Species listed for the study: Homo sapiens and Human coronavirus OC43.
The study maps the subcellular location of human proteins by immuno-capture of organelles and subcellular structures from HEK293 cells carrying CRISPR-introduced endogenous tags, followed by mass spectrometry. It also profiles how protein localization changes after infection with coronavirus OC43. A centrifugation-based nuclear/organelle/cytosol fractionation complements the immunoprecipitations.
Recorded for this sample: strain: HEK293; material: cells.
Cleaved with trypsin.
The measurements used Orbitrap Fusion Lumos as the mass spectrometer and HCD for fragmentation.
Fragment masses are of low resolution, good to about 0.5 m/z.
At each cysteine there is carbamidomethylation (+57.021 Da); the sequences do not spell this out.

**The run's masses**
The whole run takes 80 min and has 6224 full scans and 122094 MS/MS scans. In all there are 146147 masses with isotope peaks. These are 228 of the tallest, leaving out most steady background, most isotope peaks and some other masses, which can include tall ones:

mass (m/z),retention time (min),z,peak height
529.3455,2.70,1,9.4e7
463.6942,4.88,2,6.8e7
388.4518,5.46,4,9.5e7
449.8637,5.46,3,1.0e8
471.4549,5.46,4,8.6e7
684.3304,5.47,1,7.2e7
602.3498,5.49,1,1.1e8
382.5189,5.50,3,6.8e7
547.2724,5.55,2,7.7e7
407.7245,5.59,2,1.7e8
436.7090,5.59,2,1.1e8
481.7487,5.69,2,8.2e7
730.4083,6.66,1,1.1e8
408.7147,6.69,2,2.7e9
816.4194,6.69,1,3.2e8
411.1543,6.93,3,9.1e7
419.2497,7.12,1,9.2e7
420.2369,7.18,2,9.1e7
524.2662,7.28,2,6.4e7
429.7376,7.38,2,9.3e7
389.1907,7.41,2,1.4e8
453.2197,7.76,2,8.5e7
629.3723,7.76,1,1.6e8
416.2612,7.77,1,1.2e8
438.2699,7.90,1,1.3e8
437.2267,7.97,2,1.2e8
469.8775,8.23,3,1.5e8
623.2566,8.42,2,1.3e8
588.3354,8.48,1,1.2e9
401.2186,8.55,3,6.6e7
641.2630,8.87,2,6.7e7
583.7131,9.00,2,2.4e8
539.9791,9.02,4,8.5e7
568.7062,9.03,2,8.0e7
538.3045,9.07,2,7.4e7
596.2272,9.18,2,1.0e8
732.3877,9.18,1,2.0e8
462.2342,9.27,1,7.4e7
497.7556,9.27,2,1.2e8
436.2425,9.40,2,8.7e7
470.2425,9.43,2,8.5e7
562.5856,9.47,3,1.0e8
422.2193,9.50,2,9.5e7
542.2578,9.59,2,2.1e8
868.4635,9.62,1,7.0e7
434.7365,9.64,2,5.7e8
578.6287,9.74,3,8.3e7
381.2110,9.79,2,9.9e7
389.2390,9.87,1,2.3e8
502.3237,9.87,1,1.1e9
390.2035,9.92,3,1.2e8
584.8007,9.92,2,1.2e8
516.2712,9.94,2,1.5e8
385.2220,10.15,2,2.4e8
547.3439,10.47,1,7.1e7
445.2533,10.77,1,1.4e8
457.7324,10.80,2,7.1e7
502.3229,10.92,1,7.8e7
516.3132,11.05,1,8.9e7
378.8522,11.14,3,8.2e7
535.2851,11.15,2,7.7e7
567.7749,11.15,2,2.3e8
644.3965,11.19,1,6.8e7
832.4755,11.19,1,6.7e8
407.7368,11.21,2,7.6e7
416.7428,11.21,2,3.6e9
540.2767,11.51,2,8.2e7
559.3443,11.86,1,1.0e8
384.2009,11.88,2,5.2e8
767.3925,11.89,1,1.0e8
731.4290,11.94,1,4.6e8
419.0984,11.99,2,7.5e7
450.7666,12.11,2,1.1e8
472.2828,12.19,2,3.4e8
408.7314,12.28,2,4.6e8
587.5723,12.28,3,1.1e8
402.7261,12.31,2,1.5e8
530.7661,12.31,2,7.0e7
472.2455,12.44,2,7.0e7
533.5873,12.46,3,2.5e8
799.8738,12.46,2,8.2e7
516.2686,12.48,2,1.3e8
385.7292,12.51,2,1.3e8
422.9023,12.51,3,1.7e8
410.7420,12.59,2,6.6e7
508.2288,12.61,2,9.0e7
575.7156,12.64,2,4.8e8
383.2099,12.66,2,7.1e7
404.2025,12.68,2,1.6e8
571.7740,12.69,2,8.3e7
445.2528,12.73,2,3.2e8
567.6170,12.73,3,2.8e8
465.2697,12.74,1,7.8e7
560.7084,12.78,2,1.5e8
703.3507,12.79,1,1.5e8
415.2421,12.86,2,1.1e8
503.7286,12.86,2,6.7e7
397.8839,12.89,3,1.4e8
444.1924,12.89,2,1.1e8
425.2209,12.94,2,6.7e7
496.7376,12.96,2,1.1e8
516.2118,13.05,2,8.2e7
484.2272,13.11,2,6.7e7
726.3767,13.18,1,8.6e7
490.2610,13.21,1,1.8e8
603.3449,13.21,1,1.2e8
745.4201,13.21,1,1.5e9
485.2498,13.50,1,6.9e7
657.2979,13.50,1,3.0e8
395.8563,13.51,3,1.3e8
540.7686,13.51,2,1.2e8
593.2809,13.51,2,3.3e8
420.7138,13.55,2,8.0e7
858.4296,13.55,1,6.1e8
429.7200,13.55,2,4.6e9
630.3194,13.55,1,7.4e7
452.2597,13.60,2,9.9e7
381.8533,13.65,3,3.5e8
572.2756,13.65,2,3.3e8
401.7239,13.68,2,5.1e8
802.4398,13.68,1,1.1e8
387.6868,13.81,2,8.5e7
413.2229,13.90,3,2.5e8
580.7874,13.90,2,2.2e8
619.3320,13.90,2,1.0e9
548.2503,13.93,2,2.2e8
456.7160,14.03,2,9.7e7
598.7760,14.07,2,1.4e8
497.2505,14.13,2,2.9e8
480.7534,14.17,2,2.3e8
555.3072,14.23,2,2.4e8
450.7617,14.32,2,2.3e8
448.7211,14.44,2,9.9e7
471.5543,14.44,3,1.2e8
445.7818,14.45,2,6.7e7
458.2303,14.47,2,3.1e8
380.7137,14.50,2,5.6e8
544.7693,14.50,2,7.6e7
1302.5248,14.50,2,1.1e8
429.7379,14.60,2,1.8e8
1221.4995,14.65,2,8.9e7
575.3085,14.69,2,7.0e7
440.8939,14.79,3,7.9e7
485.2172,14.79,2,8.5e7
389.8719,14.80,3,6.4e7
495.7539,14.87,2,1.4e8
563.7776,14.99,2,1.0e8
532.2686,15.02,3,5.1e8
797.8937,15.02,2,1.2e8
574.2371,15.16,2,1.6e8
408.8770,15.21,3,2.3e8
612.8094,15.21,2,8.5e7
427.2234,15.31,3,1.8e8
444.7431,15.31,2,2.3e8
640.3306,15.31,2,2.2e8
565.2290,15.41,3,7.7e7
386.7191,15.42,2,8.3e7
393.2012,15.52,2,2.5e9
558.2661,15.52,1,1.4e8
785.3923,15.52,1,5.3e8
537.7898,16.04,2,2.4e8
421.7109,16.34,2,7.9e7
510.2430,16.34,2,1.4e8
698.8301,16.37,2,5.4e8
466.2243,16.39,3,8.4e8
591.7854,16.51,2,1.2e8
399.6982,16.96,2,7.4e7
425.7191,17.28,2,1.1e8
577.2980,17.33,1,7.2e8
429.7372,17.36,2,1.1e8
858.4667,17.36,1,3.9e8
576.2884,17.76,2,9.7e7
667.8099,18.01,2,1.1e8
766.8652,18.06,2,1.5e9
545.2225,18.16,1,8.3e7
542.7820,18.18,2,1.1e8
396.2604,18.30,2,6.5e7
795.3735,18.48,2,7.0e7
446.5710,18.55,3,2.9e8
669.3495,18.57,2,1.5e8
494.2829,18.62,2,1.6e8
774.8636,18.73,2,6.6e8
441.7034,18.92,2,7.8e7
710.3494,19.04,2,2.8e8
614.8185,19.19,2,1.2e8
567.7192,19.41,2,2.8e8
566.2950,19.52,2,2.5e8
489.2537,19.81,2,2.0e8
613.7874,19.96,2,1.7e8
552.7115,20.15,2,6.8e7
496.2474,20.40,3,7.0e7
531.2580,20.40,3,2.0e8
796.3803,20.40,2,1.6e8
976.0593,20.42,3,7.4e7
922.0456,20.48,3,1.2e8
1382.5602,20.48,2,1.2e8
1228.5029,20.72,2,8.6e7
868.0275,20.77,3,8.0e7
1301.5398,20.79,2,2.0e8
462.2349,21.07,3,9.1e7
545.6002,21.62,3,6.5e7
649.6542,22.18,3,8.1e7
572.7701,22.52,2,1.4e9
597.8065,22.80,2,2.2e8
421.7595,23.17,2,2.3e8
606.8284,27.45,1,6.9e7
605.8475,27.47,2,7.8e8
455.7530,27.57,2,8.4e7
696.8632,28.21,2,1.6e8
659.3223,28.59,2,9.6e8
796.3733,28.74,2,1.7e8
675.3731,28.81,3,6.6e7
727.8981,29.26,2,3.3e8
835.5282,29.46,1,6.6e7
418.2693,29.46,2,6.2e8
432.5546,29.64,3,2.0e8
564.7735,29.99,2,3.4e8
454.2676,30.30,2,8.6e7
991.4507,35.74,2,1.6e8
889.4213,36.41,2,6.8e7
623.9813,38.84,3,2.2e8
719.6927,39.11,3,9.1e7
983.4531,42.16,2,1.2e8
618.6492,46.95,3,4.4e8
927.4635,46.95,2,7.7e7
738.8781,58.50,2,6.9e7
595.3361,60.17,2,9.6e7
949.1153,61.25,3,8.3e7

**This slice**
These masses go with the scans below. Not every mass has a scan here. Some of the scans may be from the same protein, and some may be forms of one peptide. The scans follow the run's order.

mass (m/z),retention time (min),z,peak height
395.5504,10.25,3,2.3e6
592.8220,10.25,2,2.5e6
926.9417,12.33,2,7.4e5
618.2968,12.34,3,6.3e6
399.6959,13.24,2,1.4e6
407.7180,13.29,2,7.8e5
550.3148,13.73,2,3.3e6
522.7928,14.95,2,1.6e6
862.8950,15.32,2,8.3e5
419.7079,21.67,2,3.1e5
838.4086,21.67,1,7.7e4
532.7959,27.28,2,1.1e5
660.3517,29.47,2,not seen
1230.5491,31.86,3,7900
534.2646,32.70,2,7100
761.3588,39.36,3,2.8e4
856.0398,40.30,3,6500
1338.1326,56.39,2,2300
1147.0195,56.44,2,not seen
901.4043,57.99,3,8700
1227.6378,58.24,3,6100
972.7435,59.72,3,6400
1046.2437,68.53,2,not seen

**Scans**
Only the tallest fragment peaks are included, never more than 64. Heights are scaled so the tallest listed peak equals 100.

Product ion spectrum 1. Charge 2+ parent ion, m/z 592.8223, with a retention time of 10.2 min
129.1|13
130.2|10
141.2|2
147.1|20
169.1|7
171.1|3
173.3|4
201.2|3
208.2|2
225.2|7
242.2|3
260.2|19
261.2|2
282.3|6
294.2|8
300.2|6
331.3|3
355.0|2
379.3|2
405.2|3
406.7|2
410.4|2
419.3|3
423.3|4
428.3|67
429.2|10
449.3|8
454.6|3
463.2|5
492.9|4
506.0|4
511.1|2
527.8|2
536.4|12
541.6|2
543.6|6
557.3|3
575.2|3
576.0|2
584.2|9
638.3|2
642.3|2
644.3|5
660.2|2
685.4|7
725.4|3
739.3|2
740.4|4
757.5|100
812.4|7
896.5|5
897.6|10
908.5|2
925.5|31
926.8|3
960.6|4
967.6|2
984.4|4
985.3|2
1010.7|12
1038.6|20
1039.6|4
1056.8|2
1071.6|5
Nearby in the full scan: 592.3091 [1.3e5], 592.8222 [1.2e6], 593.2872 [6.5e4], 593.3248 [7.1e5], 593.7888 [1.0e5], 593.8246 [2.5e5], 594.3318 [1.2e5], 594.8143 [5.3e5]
Explained peaks: {"129.1": "y(1)-H2O", "147.1": "y(1)", "173.3": "a(2)", "201.2": "b(2)", "242.2": "y(2)-H2O", "260.2": "y(2)", "331.3": "y(3)", "428.3": "y(4)", "429.2": "y(4) M+1", "492.9": "y(9)(2+)", "536.4": "y(10)(2+)", "584.2": "parent-H2O(2+)", "642.3": "b(6)", "739.3": "b(7)-H2O", "740.4": "b(7)-NH3", "757.5": "b(7)", "897.6": "a(9)", "908.5": "b(9)-NH3", "925.5": "b(9)", "967.6": "y(9)-NH3", "1038.6": "b(10)", "1039.6": "b(10) M+1", "1071.6": "y(10)"}
Putative peptide: LSGNNRDPALK - 98%
Source protein: RNA demethylase ALKBH5 (ALKBH5, Q6P6C2)

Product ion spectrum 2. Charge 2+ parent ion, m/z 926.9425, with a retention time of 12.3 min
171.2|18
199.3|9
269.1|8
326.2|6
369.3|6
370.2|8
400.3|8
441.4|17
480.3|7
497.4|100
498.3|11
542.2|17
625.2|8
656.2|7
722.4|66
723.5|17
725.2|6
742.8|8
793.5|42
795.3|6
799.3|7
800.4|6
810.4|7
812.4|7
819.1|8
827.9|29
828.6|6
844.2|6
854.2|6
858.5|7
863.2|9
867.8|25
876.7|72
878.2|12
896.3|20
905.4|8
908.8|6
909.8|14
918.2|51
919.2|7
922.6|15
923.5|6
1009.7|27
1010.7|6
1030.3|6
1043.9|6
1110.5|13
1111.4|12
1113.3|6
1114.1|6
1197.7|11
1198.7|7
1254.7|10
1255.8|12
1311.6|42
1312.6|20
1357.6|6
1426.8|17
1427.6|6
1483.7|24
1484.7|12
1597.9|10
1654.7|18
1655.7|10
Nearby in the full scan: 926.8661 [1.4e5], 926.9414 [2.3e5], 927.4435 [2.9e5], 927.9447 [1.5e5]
Explained peaks: {"171.2": "a(2)", "199.3": "b(2)", "370.2": "b(4)", "400.3": "y(3)", "480.3": "y(4)-NH3", "497.4": "y(4)", "498.3": "y(4) M+1", "542.2": "b(6)", "625.2": "y(5)", "656.2": "b(8)", "722.4": "y(6)", "723.5": "y(6) M+1", "725.2": "b(9)-H2O", "742.8": "y(15)(2+)", "793.5": "y(7)", "799.3": "y(16)(2+)", "819.1": "y(17)-H2O(2+)", "827.9": "y(17)(2+)", "844.2": "b(10)", "876.7": "y(18)(2+)", "905.4": "y(8)-NH3", "918.2": "parent-H2O(2+)", "922.6": "y(8)", "923.5": "y(8) M+1", "1009.7": "y(9)", "1010.7": "y(9) M+1", "1110.5": "y(10)", "1111.4": "y(10) M+1", "1113.3": "b(13)-H2O", "1197.7": "y(11)", "1198.7": "y(11) M+1", "1254.7": "y(12)", "1311.6": "y(13)", "1312.6": "y(13) M+1", "1426.8": "y(14)", "1483.7": "y(15)", "1484.7": "y(15) M+1", "1597.9": "y(16)", "1654.7": "y(17)", "1655.7": "y(17) M+1"}
Putative peptide: TPGNGDGGSTSEAPQPPRK - 99%
Source protein: Mortality factor 4-like protein 2 (MORF4L2, Q15014)

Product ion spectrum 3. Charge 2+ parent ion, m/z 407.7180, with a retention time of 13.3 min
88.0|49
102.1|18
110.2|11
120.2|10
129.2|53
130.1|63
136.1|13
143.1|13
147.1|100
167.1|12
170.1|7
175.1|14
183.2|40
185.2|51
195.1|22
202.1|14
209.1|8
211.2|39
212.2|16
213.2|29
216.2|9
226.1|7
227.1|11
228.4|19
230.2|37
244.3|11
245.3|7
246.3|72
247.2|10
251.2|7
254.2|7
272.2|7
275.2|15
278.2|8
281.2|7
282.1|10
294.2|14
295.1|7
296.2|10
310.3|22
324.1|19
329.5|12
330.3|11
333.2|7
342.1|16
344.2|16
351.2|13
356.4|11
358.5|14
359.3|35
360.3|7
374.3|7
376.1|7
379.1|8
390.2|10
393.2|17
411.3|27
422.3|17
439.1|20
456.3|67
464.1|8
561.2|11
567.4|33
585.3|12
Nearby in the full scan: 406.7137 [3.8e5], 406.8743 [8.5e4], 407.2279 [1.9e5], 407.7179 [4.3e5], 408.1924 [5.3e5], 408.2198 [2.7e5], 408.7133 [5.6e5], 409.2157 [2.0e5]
Explained peaks: {"88.0": "a(1)", "129.2": "y(1)-H2O", "147.1": "y(1)", "202.1": "a(2)", "213.2": "b(2)-NH3", "230.2": "b(2)", "246.3": "y(2)", "342.1": "b(3)-NH3", "359.3": "y(3) or b(3)", "456.3": "y(4)", "585.3": "y(5)"}
Putative peptide: DNEPIVK - 99%
Source protein: Cyclin-dependent kinase 17 (CDK17, Q00537)

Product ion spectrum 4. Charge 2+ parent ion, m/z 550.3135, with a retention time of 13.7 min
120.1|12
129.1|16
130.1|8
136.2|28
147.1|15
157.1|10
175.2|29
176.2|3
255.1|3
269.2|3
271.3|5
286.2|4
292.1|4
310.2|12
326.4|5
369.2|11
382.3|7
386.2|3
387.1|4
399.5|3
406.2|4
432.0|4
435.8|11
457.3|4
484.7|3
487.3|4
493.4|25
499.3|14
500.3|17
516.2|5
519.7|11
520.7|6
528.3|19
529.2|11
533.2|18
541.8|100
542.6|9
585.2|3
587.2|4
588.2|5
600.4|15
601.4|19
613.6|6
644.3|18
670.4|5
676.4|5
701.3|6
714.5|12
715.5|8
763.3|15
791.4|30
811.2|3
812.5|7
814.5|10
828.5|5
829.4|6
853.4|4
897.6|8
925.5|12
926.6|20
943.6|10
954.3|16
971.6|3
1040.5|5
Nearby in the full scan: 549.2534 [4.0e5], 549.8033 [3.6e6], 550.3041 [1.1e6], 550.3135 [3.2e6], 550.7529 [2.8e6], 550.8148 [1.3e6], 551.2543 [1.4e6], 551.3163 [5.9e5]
Explained peaks: {"129.1": "a(1)", "157.1": "y(1)-H2O", "175.2": "y(1)", "269.2": "b(2)-NH3", "271.3": "y(2)-H2O", "286.2": "b(2)", "369.2": "y(3)-NH3", "382.3": "b(3)-NH3", "386.2": "y(3)", "487.3": "y(4)", "541.8": "parent-H2O(2+)", "588.2": "y(5)", "613.6": "b(5)", "701.3": "y(6)", "714.5": "b(6)", "814.5": "y(7)", "897.6": "a(8)", "925.5": "b(8)", "926.6": "y(8)-NH3", "943.6": "y(8)"}
Putative peptide: REILTTPNR - 99%
Source protein: Maternal embryonic leucine zipper kinase (MELK, Q14680)

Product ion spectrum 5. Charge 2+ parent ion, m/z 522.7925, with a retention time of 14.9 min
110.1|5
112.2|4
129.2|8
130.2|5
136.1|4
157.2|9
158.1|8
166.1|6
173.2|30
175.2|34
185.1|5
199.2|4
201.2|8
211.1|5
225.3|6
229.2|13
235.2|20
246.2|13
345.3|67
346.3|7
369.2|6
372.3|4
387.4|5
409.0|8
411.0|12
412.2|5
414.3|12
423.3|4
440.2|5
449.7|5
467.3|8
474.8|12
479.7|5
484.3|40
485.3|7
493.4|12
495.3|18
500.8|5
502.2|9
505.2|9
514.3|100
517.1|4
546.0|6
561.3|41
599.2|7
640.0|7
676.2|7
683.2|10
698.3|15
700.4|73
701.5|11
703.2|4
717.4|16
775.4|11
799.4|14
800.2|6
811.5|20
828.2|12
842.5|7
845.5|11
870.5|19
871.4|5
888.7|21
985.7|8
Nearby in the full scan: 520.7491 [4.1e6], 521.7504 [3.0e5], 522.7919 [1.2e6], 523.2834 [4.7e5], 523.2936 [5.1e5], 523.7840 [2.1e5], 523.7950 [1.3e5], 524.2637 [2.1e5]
Explained peaks: {"129.2": "a(1)", "157.2": "y(1)-H2O", "175.2": "y(1)", "229.2": "y(2)-NH3", "246.2": "y(2)", "345.3": "y(3)", "369.2": "b(3)", "467.3": "b(4)-NH3", "484.3": "b(4)", "485.3": "b(4) M+1", "561.3": "y(5)", "700.4": "b(6)", "701.5": "b(6) M+1", "775.4": "y(7)", "799.4": "b(7)", "800.2": "b(7) M+1", "842.5": "a(8)", "870.5": "b(8)"}
Putative peptide: RLVDTDVAR - 99%
Source protein: Exonuclease 1 (EXO1, Q9UQ84)

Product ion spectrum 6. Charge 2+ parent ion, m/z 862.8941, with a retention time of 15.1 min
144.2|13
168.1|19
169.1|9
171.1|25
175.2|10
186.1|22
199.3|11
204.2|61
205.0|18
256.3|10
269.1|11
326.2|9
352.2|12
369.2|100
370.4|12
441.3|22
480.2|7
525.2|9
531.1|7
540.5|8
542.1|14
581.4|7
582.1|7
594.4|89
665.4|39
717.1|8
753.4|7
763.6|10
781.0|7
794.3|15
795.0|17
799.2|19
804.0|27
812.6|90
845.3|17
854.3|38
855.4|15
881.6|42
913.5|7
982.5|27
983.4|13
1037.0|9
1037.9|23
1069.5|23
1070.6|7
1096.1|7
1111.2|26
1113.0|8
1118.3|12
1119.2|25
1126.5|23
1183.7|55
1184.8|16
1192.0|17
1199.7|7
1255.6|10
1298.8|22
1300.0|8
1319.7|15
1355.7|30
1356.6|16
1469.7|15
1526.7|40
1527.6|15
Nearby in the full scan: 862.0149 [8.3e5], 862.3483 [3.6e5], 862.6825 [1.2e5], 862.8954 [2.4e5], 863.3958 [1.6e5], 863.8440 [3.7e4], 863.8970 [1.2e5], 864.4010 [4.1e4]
Against scan 2, this peptide measures about 128.10 Da lighter. Shared peaks include that scan's b(2). Moved by the same mass: that scan's y(4) to 369.2 (y(3) here), y(6) to 594.4 (y(5) here), y(7) to 665.4 (y(6) here), y(9) to 881.6 (y(8) here), y(10) to 982.5 (y(9) here).
Explained peaks: {"171.1": "a(2)", "175.2": "y(1)", "199.3": "b(2)", "256.3": "b(3)", "352.2": "b(4)-H2O", "369.2": "y(3)", "480.2": "y(4)-NH3", "525.2": "b(6)-NH3", "581.4": "b(7)-H2O", "594.4": "y(5)", "665.4": "y(6)", "812.6": "y(17)(2+)", "854.3": "parent-H2O(2+)", "881.6": "y(8)", "913.5": "b(11)-H2O", "982.5": "y(9)", "983.4": "y(9) M+1", "1069.5": "y(10)", "1070.6": "y(10) M+1", "1126.5": "y(11)", "1183.7": "y(12)", "1184.8": "y(12) M+1", "1298.8": "y(13)", "1300.0": "y(13) M+1", "1355.7": "y(14)", "1469.7": "y(15)", "1526.7": "y(16)", "1527.6": "y(16) M+1"}
Putative peptide: TPGNGDGGSTSEAPQPPR - 99%
Source protein: Mortality factor 4-like protein 2 (MORF4L2, Q15014)

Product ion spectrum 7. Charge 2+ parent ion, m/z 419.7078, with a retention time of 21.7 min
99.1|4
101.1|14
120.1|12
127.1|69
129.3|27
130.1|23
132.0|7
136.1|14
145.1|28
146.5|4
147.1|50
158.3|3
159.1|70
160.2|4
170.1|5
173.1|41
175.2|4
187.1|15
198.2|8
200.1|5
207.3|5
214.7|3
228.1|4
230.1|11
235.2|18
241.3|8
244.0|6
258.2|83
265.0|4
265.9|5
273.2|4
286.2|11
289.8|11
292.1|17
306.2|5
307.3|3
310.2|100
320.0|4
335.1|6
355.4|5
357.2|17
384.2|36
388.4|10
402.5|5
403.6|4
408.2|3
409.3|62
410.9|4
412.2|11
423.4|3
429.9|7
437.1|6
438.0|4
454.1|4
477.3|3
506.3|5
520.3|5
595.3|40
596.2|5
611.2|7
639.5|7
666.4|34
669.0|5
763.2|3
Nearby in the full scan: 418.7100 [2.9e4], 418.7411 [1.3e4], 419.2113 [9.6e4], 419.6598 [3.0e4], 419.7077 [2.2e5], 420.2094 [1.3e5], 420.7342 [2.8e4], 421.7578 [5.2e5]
Explained peaks: {"136.1": "imm(Y)", "145.1": "a(2)", "147.1": "y(1)", "159.1": "imm(W)", "173.1": "b(2)", "244.0": "b(3)", "292.1": "y(2)-H2O", "310.2": "y(2)", "409.3": "y(3)", "412.2": "b(4)-H2O", "595.3": "y(4)", "596.2": "y(4) M+1", "666.4": "y(5)"}
Putative peptide: GDAWVYK - 99%
Source protein: Maternal embryonic leucine zipper kinase (MELK, Q14680)

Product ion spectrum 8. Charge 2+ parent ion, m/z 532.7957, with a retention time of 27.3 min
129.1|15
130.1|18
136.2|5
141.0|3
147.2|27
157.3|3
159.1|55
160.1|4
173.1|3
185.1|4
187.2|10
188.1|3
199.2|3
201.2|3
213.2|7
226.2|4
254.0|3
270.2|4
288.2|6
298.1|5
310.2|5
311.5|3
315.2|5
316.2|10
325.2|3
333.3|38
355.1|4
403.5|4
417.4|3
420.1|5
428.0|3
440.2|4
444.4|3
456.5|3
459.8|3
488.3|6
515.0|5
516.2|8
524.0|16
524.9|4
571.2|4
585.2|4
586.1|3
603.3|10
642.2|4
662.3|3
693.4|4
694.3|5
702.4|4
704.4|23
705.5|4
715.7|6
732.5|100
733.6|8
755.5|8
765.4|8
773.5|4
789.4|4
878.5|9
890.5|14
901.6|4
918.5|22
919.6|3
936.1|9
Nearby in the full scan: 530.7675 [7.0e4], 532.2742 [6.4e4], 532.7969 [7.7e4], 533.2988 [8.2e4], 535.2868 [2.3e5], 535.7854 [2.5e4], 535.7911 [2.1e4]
Explained peaks: {"129.1": "a(1) or y(1)-H2O", "130.1": "y(1)-NH3", "147.2": "y(1)", "159.1": "imm(W)", "315.2": "y(2)-H2O", "316.2": "y(2)-NH3", "333.3": "y(2)", "444.4": "y(3)-H2O", "524.0": "parent-H2O(2+)", "603.3": "b(5)", "662.3": "y(5)", "704.4": "a(6)", "732.5": "b(6)", "733.6": "b(6) M+1", "890.5": "y(7)-H2O or a(7)", "901.6": "b(7)-NH3", "918.5": "b(7)", "919.6": "b(7) M+1"}
Putative peptide: RVFLSEWK - 99%
Source protein: Protein O-mannose kinase (POMK, Q9H5K3)

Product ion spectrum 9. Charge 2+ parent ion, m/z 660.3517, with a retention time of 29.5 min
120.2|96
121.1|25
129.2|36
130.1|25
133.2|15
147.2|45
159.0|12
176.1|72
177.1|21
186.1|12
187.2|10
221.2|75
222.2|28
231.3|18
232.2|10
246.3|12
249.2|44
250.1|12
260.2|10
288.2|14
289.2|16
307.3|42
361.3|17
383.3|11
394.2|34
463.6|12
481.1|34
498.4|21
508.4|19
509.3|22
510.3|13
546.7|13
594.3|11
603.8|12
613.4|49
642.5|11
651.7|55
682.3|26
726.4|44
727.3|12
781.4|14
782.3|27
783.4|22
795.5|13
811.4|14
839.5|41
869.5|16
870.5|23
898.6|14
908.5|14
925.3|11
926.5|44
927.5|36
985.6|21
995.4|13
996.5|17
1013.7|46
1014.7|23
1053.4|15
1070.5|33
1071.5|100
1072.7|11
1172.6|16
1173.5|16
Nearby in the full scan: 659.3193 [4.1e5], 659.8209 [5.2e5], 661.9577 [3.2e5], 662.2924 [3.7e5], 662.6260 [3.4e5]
Explained peaks: {"129.2": "a(1)", "147.2": "y(1)", "289.2": "y(2)-H2O", "307.3": "y(2)", "394.2": "y(3)", "481.1": "y(4)", "498.4": "b(4)", "594.3": "y(5)", "613.4": "b(5)", "651.7": "parent-H2O(2+)", "726.4": "b(6)", "727.3": "b(6) M+1", "839.5": "b(7)", "908.5": "b(8)-H2O", "926.5": "b(8)", "996.5": "b(9)-NH3", "1013.7": "b(9)", "1014.7": "b(9) M+1"}
Putative peptide: RLVEDILSSCK - 99%
Source protein: Maternal embryonic leucine zipper kinase (MELK, Q14680)

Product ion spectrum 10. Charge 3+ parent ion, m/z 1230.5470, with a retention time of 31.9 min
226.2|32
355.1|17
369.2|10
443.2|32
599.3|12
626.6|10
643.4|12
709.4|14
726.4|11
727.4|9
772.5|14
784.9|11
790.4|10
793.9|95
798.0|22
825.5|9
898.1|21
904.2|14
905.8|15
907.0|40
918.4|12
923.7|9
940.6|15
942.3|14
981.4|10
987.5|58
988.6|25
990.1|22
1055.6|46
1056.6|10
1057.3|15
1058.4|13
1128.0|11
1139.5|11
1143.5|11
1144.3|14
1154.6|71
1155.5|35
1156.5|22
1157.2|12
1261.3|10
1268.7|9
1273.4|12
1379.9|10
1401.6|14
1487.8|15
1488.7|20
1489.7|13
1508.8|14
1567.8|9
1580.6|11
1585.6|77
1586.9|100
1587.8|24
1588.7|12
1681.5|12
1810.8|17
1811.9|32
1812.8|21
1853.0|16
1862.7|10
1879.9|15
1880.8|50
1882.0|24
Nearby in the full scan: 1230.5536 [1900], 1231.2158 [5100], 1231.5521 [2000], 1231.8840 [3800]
Explained peaks: {"369.2": "y(3)-NH3", "443.2": "y(4)", "626.6": "b(11)(2+)", "643.4": "y(6)", "772.5": "y(7)", "790.4": "b(14)(2+)", "905.8": "y(17)(2+)", "940.6": "b(17)(2+) or b(8)", "987.5": "y(9)", "988.6": "y(9) M+1", "1055.6": "b(9)", "1056.6": "b(9) M+1", "1143.5": "y(11)", "1154.6": "b(10)", "1155.5": "b(10) M+1", "1268.7": "y(24)(2+)", "1401.6": "y(13)", "1487.8": "y(28)-H2O(2+)", "1488.7": "y(14)", "1489.7": "y(14) M+1", "1508.8": "b(13)", "1567.8": "y(15)-H2O", "1585.6": "y(15)", "1810.8": "y(17)", "1879.9": "b(17)"}
Putative peptide: AEEDRPLEDVPQEAEGNPQPSEEGVSQEAEGNPR - 99%
Source protein: Transcription elongation factor A protein-like 8 (TCEAL8, Q8IYN2)

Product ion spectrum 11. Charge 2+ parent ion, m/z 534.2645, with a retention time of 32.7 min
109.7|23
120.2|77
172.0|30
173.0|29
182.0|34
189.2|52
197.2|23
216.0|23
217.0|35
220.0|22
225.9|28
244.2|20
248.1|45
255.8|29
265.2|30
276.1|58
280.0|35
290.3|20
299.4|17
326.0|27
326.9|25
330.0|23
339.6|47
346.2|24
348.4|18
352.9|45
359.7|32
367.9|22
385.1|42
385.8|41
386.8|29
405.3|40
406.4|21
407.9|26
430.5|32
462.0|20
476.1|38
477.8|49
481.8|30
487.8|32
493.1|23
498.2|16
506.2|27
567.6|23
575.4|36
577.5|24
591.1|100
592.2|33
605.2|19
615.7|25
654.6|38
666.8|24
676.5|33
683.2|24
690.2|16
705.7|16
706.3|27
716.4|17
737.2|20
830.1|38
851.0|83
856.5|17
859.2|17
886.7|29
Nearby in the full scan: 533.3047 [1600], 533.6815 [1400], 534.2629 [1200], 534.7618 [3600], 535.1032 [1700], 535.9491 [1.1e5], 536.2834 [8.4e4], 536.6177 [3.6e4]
Explained peaks: {"120.2": "imm(F)", "217.0": "b(2)", "276.1": "y(2)", "346.2": "b(3)-H2O or y(3)-NH3", "352.9": "y(6)(2+)", "476.1": "y(4)", "591.1": "y(5)"}
Putative peptide: SEFIDLSEK - 65%
Source protein: DNA-directed RNA polymerase I subunit RPA2 (POLR1B, Q9H9Y6), if the peptide is right

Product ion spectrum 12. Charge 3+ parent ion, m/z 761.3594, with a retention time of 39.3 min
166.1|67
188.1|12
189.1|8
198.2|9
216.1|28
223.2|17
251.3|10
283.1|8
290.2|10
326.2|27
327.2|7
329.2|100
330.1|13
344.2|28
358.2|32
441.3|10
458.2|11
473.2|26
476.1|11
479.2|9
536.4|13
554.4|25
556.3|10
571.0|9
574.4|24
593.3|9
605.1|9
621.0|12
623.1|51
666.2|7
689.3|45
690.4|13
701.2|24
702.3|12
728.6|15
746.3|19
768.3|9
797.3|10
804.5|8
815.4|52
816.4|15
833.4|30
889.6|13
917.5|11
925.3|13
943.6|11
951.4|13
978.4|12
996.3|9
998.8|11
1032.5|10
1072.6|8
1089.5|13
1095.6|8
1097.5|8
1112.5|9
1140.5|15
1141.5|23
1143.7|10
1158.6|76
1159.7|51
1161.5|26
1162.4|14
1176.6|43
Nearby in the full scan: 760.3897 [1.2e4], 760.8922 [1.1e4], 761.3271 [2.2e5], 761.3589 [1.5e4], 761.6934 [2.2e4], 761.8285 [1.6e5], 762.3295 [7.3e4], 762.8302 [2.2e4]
Explained peaks: none
Putative peptide: unknown

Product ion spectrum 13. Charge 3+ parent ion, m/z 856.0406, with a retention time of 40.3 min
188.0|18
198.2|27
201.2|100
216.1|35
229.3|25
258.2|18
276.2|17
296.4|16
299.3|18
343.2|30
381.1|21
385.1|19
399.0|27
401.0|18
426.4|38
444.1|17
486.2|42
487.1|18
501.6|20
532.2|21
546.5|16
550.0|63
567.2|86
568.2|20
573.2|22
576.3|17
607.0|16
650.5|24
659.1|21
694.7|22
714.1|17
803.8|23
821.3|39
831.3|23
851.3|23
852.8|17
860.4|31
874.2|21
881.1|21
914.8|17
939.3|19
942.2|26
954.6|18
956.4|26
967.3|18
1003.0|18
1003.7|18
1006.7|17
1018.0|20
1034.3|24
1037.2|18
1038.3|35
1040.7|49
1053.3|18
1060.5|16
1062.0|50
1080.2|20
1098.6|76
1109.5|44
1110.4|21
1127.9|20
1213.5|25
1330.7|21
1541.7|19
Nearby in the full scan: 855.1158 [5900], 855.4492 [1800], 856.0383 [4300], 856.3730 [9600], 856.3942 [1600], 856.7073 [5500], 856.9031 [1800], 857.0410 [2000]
Explained peaks: {"201.2": "a(2)", "229.3": "b(2)", "343.2": "b(3)", "381.1": "y(3)-H2O", "399.0": "y(3) or y(11)-H2O(3+)", "444.1": "b(4) or y(8)(2+)", "550.0": "y(10)(2+)", "567.2": "y(5)", "568.2": "y(5) M+1", "573.2": "b(5)-H2O", "607.0": "y(11)(2+)", "714.1": "y(6)", "803.8": "y(14)(2+)", "831.3": "b(7)-NH3", "860.4": "y(15)(2+)", "1062.0": "y(18)(2+)", "1098.6": "y(10)"}
Putative peptide: DINTFEQIDDYNPDTAM[Oxidation]PAHSR - 99%
Source protein: Exonuclease 1 (EXO1, Q9UQ84)

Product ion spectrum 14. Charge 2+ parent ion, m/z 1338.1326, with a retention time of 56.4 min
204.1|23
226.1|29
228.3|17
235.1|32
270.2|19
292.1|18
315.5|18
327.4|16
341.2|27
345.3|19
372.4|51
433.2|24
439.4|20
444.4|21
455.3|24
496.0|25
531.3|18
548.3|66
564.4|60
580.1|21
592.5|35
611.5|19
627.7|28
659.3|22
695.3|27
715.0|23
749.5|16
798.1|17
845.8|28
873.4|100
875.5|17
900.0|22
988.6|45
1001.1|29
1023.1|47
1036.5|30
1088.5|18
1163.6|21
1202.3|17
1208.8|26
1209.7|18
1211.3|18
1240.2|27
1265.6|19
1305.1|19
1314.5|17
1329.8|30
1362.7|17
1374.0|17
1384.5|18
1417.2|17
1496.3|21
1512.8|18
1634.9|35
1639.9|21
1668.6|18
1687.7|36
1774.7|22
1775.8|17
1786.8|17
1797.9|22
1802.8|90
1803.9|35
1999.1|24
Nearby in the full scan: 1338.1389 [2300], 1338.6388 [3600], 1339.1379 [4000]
Explained peaks: {"341.2": "b(3)", "455.3": "b(4)", "531.3": "y(4)-NH3", "548.3": "y(4)", "564.4": "a(5)", "592.5": "b(5)", "659.3": "y(5)-H2O", "715.0": "y(11)(2+)", "873.4": "y(7)", "875.5": "b(7)", "988.6": "b(8)", "1036.5": "y(8)", "1362.7": "b(11)", "1639.9": "b(13)", "1687.7": "y(13)", "1802.8": "b(14)", "1803.9": "b(14) M+1", "1999.1": "b(16)"}
Putative peptide: NLLNHPWIMQDYNYPVEWQSK - 99%
Source protein: Maternal embryonic leucine zipper kinase (MELK, Q14680)

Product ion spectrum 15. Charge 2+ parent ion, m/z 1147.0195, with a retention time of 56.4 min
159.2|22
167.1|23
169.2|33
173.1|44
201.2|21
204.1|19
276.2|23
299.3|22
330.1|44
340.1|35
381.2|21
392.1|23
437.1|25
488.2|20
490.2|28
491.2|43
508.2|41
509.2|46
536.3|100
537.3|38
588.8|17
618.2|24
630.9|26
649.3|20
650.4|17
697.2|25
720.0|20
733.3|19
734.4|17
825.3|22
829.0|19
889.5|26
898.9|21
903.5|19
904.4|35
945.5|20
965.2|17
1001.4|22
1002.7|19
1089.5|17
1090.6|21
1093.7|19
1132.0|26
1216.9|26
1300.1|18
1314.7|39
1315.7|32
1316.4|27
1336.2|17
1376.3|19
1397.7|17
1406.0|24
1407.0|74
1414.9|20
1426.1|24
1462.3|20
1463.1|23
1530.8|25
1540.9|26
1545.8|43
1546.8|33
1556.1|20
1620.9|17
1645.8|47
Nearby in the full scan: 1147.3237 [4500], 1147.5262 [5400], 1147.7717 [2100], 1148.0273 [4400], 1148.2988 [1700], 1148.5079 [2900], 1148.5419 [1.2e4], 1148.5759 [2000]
Explained peaks: none
Putative peptide: no reliable match

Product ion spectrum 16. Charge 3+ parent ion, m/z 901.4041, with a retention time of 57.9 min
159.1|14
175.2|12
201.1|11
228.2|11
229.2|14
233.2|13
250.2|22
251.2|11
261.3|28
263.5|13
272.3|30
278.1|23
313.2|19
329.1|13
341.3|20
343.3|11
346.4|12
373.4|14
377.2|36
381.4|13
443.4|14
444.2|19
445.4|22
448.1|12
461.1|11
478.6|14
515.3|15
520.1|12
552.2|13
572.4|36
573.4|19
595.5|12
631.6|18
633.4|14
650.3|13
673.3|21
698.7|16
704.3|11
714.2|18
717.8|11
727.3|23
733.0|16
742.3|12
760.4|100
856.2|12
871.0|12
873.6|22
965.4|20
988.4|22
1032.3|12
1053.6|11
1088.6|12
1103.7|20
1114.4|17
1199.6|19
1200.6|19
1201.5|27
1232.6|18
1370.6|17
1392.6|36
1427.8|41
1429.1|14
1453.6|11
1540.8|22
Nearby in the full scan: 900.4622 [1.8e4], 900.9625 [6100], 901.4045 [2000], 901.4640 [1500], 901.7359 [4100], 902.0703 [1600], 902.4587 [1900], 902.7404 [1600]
Explained peaks: {"159.1": "imm(W)", "175.2": "y(1)", "250.2": "a(2)", "272.3": "y(2)", "278.1": "b(2)", "373.4": "y(3)", "377.2": "b(3)", "444.2": "y(4)", "448.1": "b(4)", "515.3": "y(5)", "572.4": "y(6)", "673.3": "y(7)", "760.4": "y(8)", "873.6": "y(9)", "988.4": "y(10)", "1232.6": "y(12)", "1392.6": "y(13)", "1453.6": "b(12)-NH3"}
Putative peptide: NYVAGLIDYDWCEDDLSTGAATPR - 99%
Source protein: Maternal embryonic leucine zipper kinase (MELK, Q14680)

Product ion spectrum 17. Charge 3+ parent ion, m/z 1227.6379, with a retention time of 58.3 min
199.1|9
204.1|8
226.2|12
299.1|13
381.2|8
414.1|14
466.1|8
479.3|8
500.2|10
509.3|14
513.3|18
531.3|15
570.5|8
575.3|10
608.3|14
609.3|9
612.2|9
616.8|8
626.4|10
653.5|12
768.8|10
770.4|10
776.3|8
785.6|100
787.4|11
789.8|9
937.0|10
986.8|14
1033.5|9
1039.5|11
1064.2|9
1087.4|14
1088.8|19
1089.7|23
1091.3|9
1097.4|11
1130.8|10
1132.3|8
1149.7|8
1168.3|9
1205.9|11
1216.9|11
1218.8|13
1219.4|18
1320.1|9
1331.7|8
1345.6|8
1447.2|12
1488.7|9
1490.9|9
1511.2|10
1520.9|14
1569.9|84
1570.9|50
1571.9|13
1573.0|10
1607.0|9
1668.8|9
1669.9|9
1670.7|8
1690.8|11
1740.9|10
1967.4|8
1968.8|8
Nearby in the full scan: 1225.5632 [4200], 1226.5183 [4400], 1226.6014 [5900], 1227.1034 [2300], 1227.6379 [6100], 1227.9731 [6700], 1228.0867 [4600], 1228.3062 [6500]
Explained peaks: {"513.3": "b(6)-H2O", "531.3": "b(6)", "616.8": "b(14)(2+)", "626.4": "b(7)-H2O", "770.4": "b(9)-H2O", "986.8": "y(8)", "1088.8": "b(12)", "1089.7": "y(20)(2+)", "1216.9": "y(10)", "1490.9": "y(29)(2+)", "1740.9": "y(16)"}
Putative peptide: SASGEVLGSWGGSGGTIPIVQAVPQ[Deamidated]GAETPRPLFQTK - 25%; alternatively SASGEVLGSWGGSGGTIPIVQAVPQGAETPRPLFQ[Deamidated]TK - 20%; alternatively SASGEVLGSWGGSGGTIPIVQ[Deamidated]AVPQGAETPRPLFQTK - 5%
Source protein: Protein Shroom1 (SHROOM1, Q2M3G4), if the peptide is right

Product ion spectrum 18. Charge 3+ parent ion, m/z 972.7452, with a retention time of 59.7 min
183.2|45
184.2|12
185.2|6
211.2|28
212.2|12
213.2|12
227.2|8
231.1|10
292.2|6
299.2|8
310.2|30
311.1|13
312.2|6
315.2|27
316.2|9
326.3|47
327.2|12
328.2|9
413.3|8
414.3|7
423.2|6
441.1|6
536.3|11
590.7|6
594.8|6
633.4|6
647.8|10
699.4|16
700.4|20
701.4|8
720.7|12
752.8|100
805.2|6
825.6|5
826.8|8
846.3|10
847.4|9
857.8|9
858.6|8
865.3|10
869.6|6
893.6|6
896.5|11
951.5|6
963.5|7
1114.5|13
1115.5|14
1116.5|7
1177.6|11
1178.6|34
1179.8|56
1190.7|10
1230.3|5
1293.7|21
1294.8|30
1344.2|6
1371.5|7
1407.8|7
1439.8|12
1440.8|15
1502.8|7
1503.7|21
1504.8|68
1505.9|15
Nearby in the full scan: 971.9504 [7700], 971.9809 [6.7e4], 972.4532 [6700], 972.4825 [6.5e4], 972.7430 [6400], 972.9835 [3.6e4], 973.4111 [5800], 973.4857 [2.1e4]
Explained peaks: {"227.2": "y(2)-NH3", "315.2": "y(7)(2+)", "423.2": "b(4)", "865.3": "b(19)-H2O(2+)", "893.6": "y(11)-H2O", "951.5": "y(12)-NH3", "1230.3": "b(12)", "1293.7": "b(30)(2+)"}
Putative peptide: YGSDDECSSASASSAGAGSNSGAGPGGALGSPK - 60%
Source protein: Transmembrane and coiled-coil domains protein 2 (TMCC2, O75069), if the peptide is right

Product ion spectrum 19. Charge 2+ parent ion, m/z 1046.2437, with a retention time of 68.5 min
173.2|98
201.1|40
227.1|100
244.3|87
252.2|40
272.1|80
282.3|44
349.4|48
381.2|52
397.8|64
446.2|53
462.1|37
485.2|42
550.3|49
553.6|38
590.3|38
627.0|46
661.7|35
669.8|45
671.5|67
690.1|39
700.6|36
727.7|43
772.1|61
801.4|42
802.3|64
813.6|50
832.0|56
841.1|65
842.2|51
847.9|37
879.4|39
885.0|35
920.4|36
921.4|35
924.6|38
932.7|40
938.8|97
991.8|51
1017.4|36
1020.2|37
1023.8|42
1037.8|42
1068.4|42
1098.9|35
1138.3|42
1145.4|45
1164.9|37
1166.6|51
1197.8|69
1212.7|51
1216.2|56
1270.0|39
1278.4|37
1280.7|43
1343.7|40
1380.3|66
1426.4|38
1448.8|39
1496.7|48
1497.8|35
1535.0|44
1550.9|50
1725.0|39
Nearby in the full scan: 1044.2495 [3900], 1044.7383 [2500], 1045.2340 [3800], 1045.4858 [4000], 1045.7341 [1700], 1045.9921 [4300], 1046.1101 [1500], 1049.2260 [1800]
Explained peaks: none
Putative peptide: unidentified

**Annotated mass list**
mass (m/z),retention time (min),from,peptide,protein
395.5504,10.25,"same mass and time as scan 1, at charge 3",LSGNNRDPALK,ALKBH5
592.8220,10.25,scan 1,LSGNNRDPALK,ALKBH5
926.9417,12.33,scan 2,TPGNGDGGSTSEAPQPPRK,MORF4L2
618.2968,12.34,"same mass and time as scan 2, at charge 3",TPGNGDGGSTSEAPQPPRK,MORF4L2
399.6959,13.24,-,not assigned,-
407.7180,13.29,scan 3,DNEPIVK,CDK17
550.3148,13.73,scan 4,REILTTPNR,MELK
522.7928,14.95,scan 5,RLVDTDVAR,EXO1
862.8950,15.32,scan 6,TPGNGDGGSTSEAPQPPR,MORF4L2
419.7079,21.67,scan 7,GDAWVYK,MELK
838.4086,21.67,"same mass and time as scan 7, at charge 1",GDAWVYK,MELK
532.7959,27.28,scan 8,RVFLSEWK,POMK
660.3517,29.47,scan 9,RLVEDILSSCK,MELK
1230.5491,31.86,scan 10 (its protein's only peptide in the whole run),AEEDRPLEDVPQEAEGNPQPSEEGVSQEAEGNPR,TCEAL8 (rests on one peptide)
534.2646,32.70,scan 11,SEFIDLSEK (uncertain),"POLR1B, if the peptide is right"
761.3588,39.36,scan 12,not assigned,-
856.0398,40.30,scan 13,DINTFEQIDDYNPDTAM[Oxidation]PAHSR,EXO1
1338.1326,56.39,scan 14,NLLNHPWIMQDYNYPVEWQSK,MELK
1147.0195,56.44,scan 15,not assigned,-
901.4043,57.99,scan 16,NYVAGLIDYDWCEDDLSTGAATPR,MELK
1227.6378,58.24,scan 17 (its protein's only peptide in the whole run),SASGEVLGSWGGSGGTIPIVQAVPQ[Deamidated]GAETPRPLFQTK (only a guess),"SHROOM1, if the peptide is right (rests on one peptide)"
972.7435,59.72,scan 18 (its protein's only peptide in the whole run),YGSDDECSSASASSAGAGSNSGAGPGGALGSPK (uncertain),"TMCC2, if the peptide is right (rests on one peptide)"
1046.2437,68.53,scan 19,not assigned,-

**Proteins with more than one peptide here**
- Scans 2 and 6: 2 peptides of Mortality factor 4-like protein 2 (MORF4L2, Q15014). These scans cover residues 82-100 of its 288 residues.
- Scans 4, 7, 9, 14 and 16: 5 peptides of Maternal embryonic leucine zipper kinase (MELK, Q14680). These scans cover residues 256-276, 366-389, 455-463 and 633-650 of its 651 residues.
- Scans 5 and 13: 2 peptides of Exonuclease 1 (EXO1, Q9UQ84). These scans cover residues 331-352 and 549-557 of its 846 residues.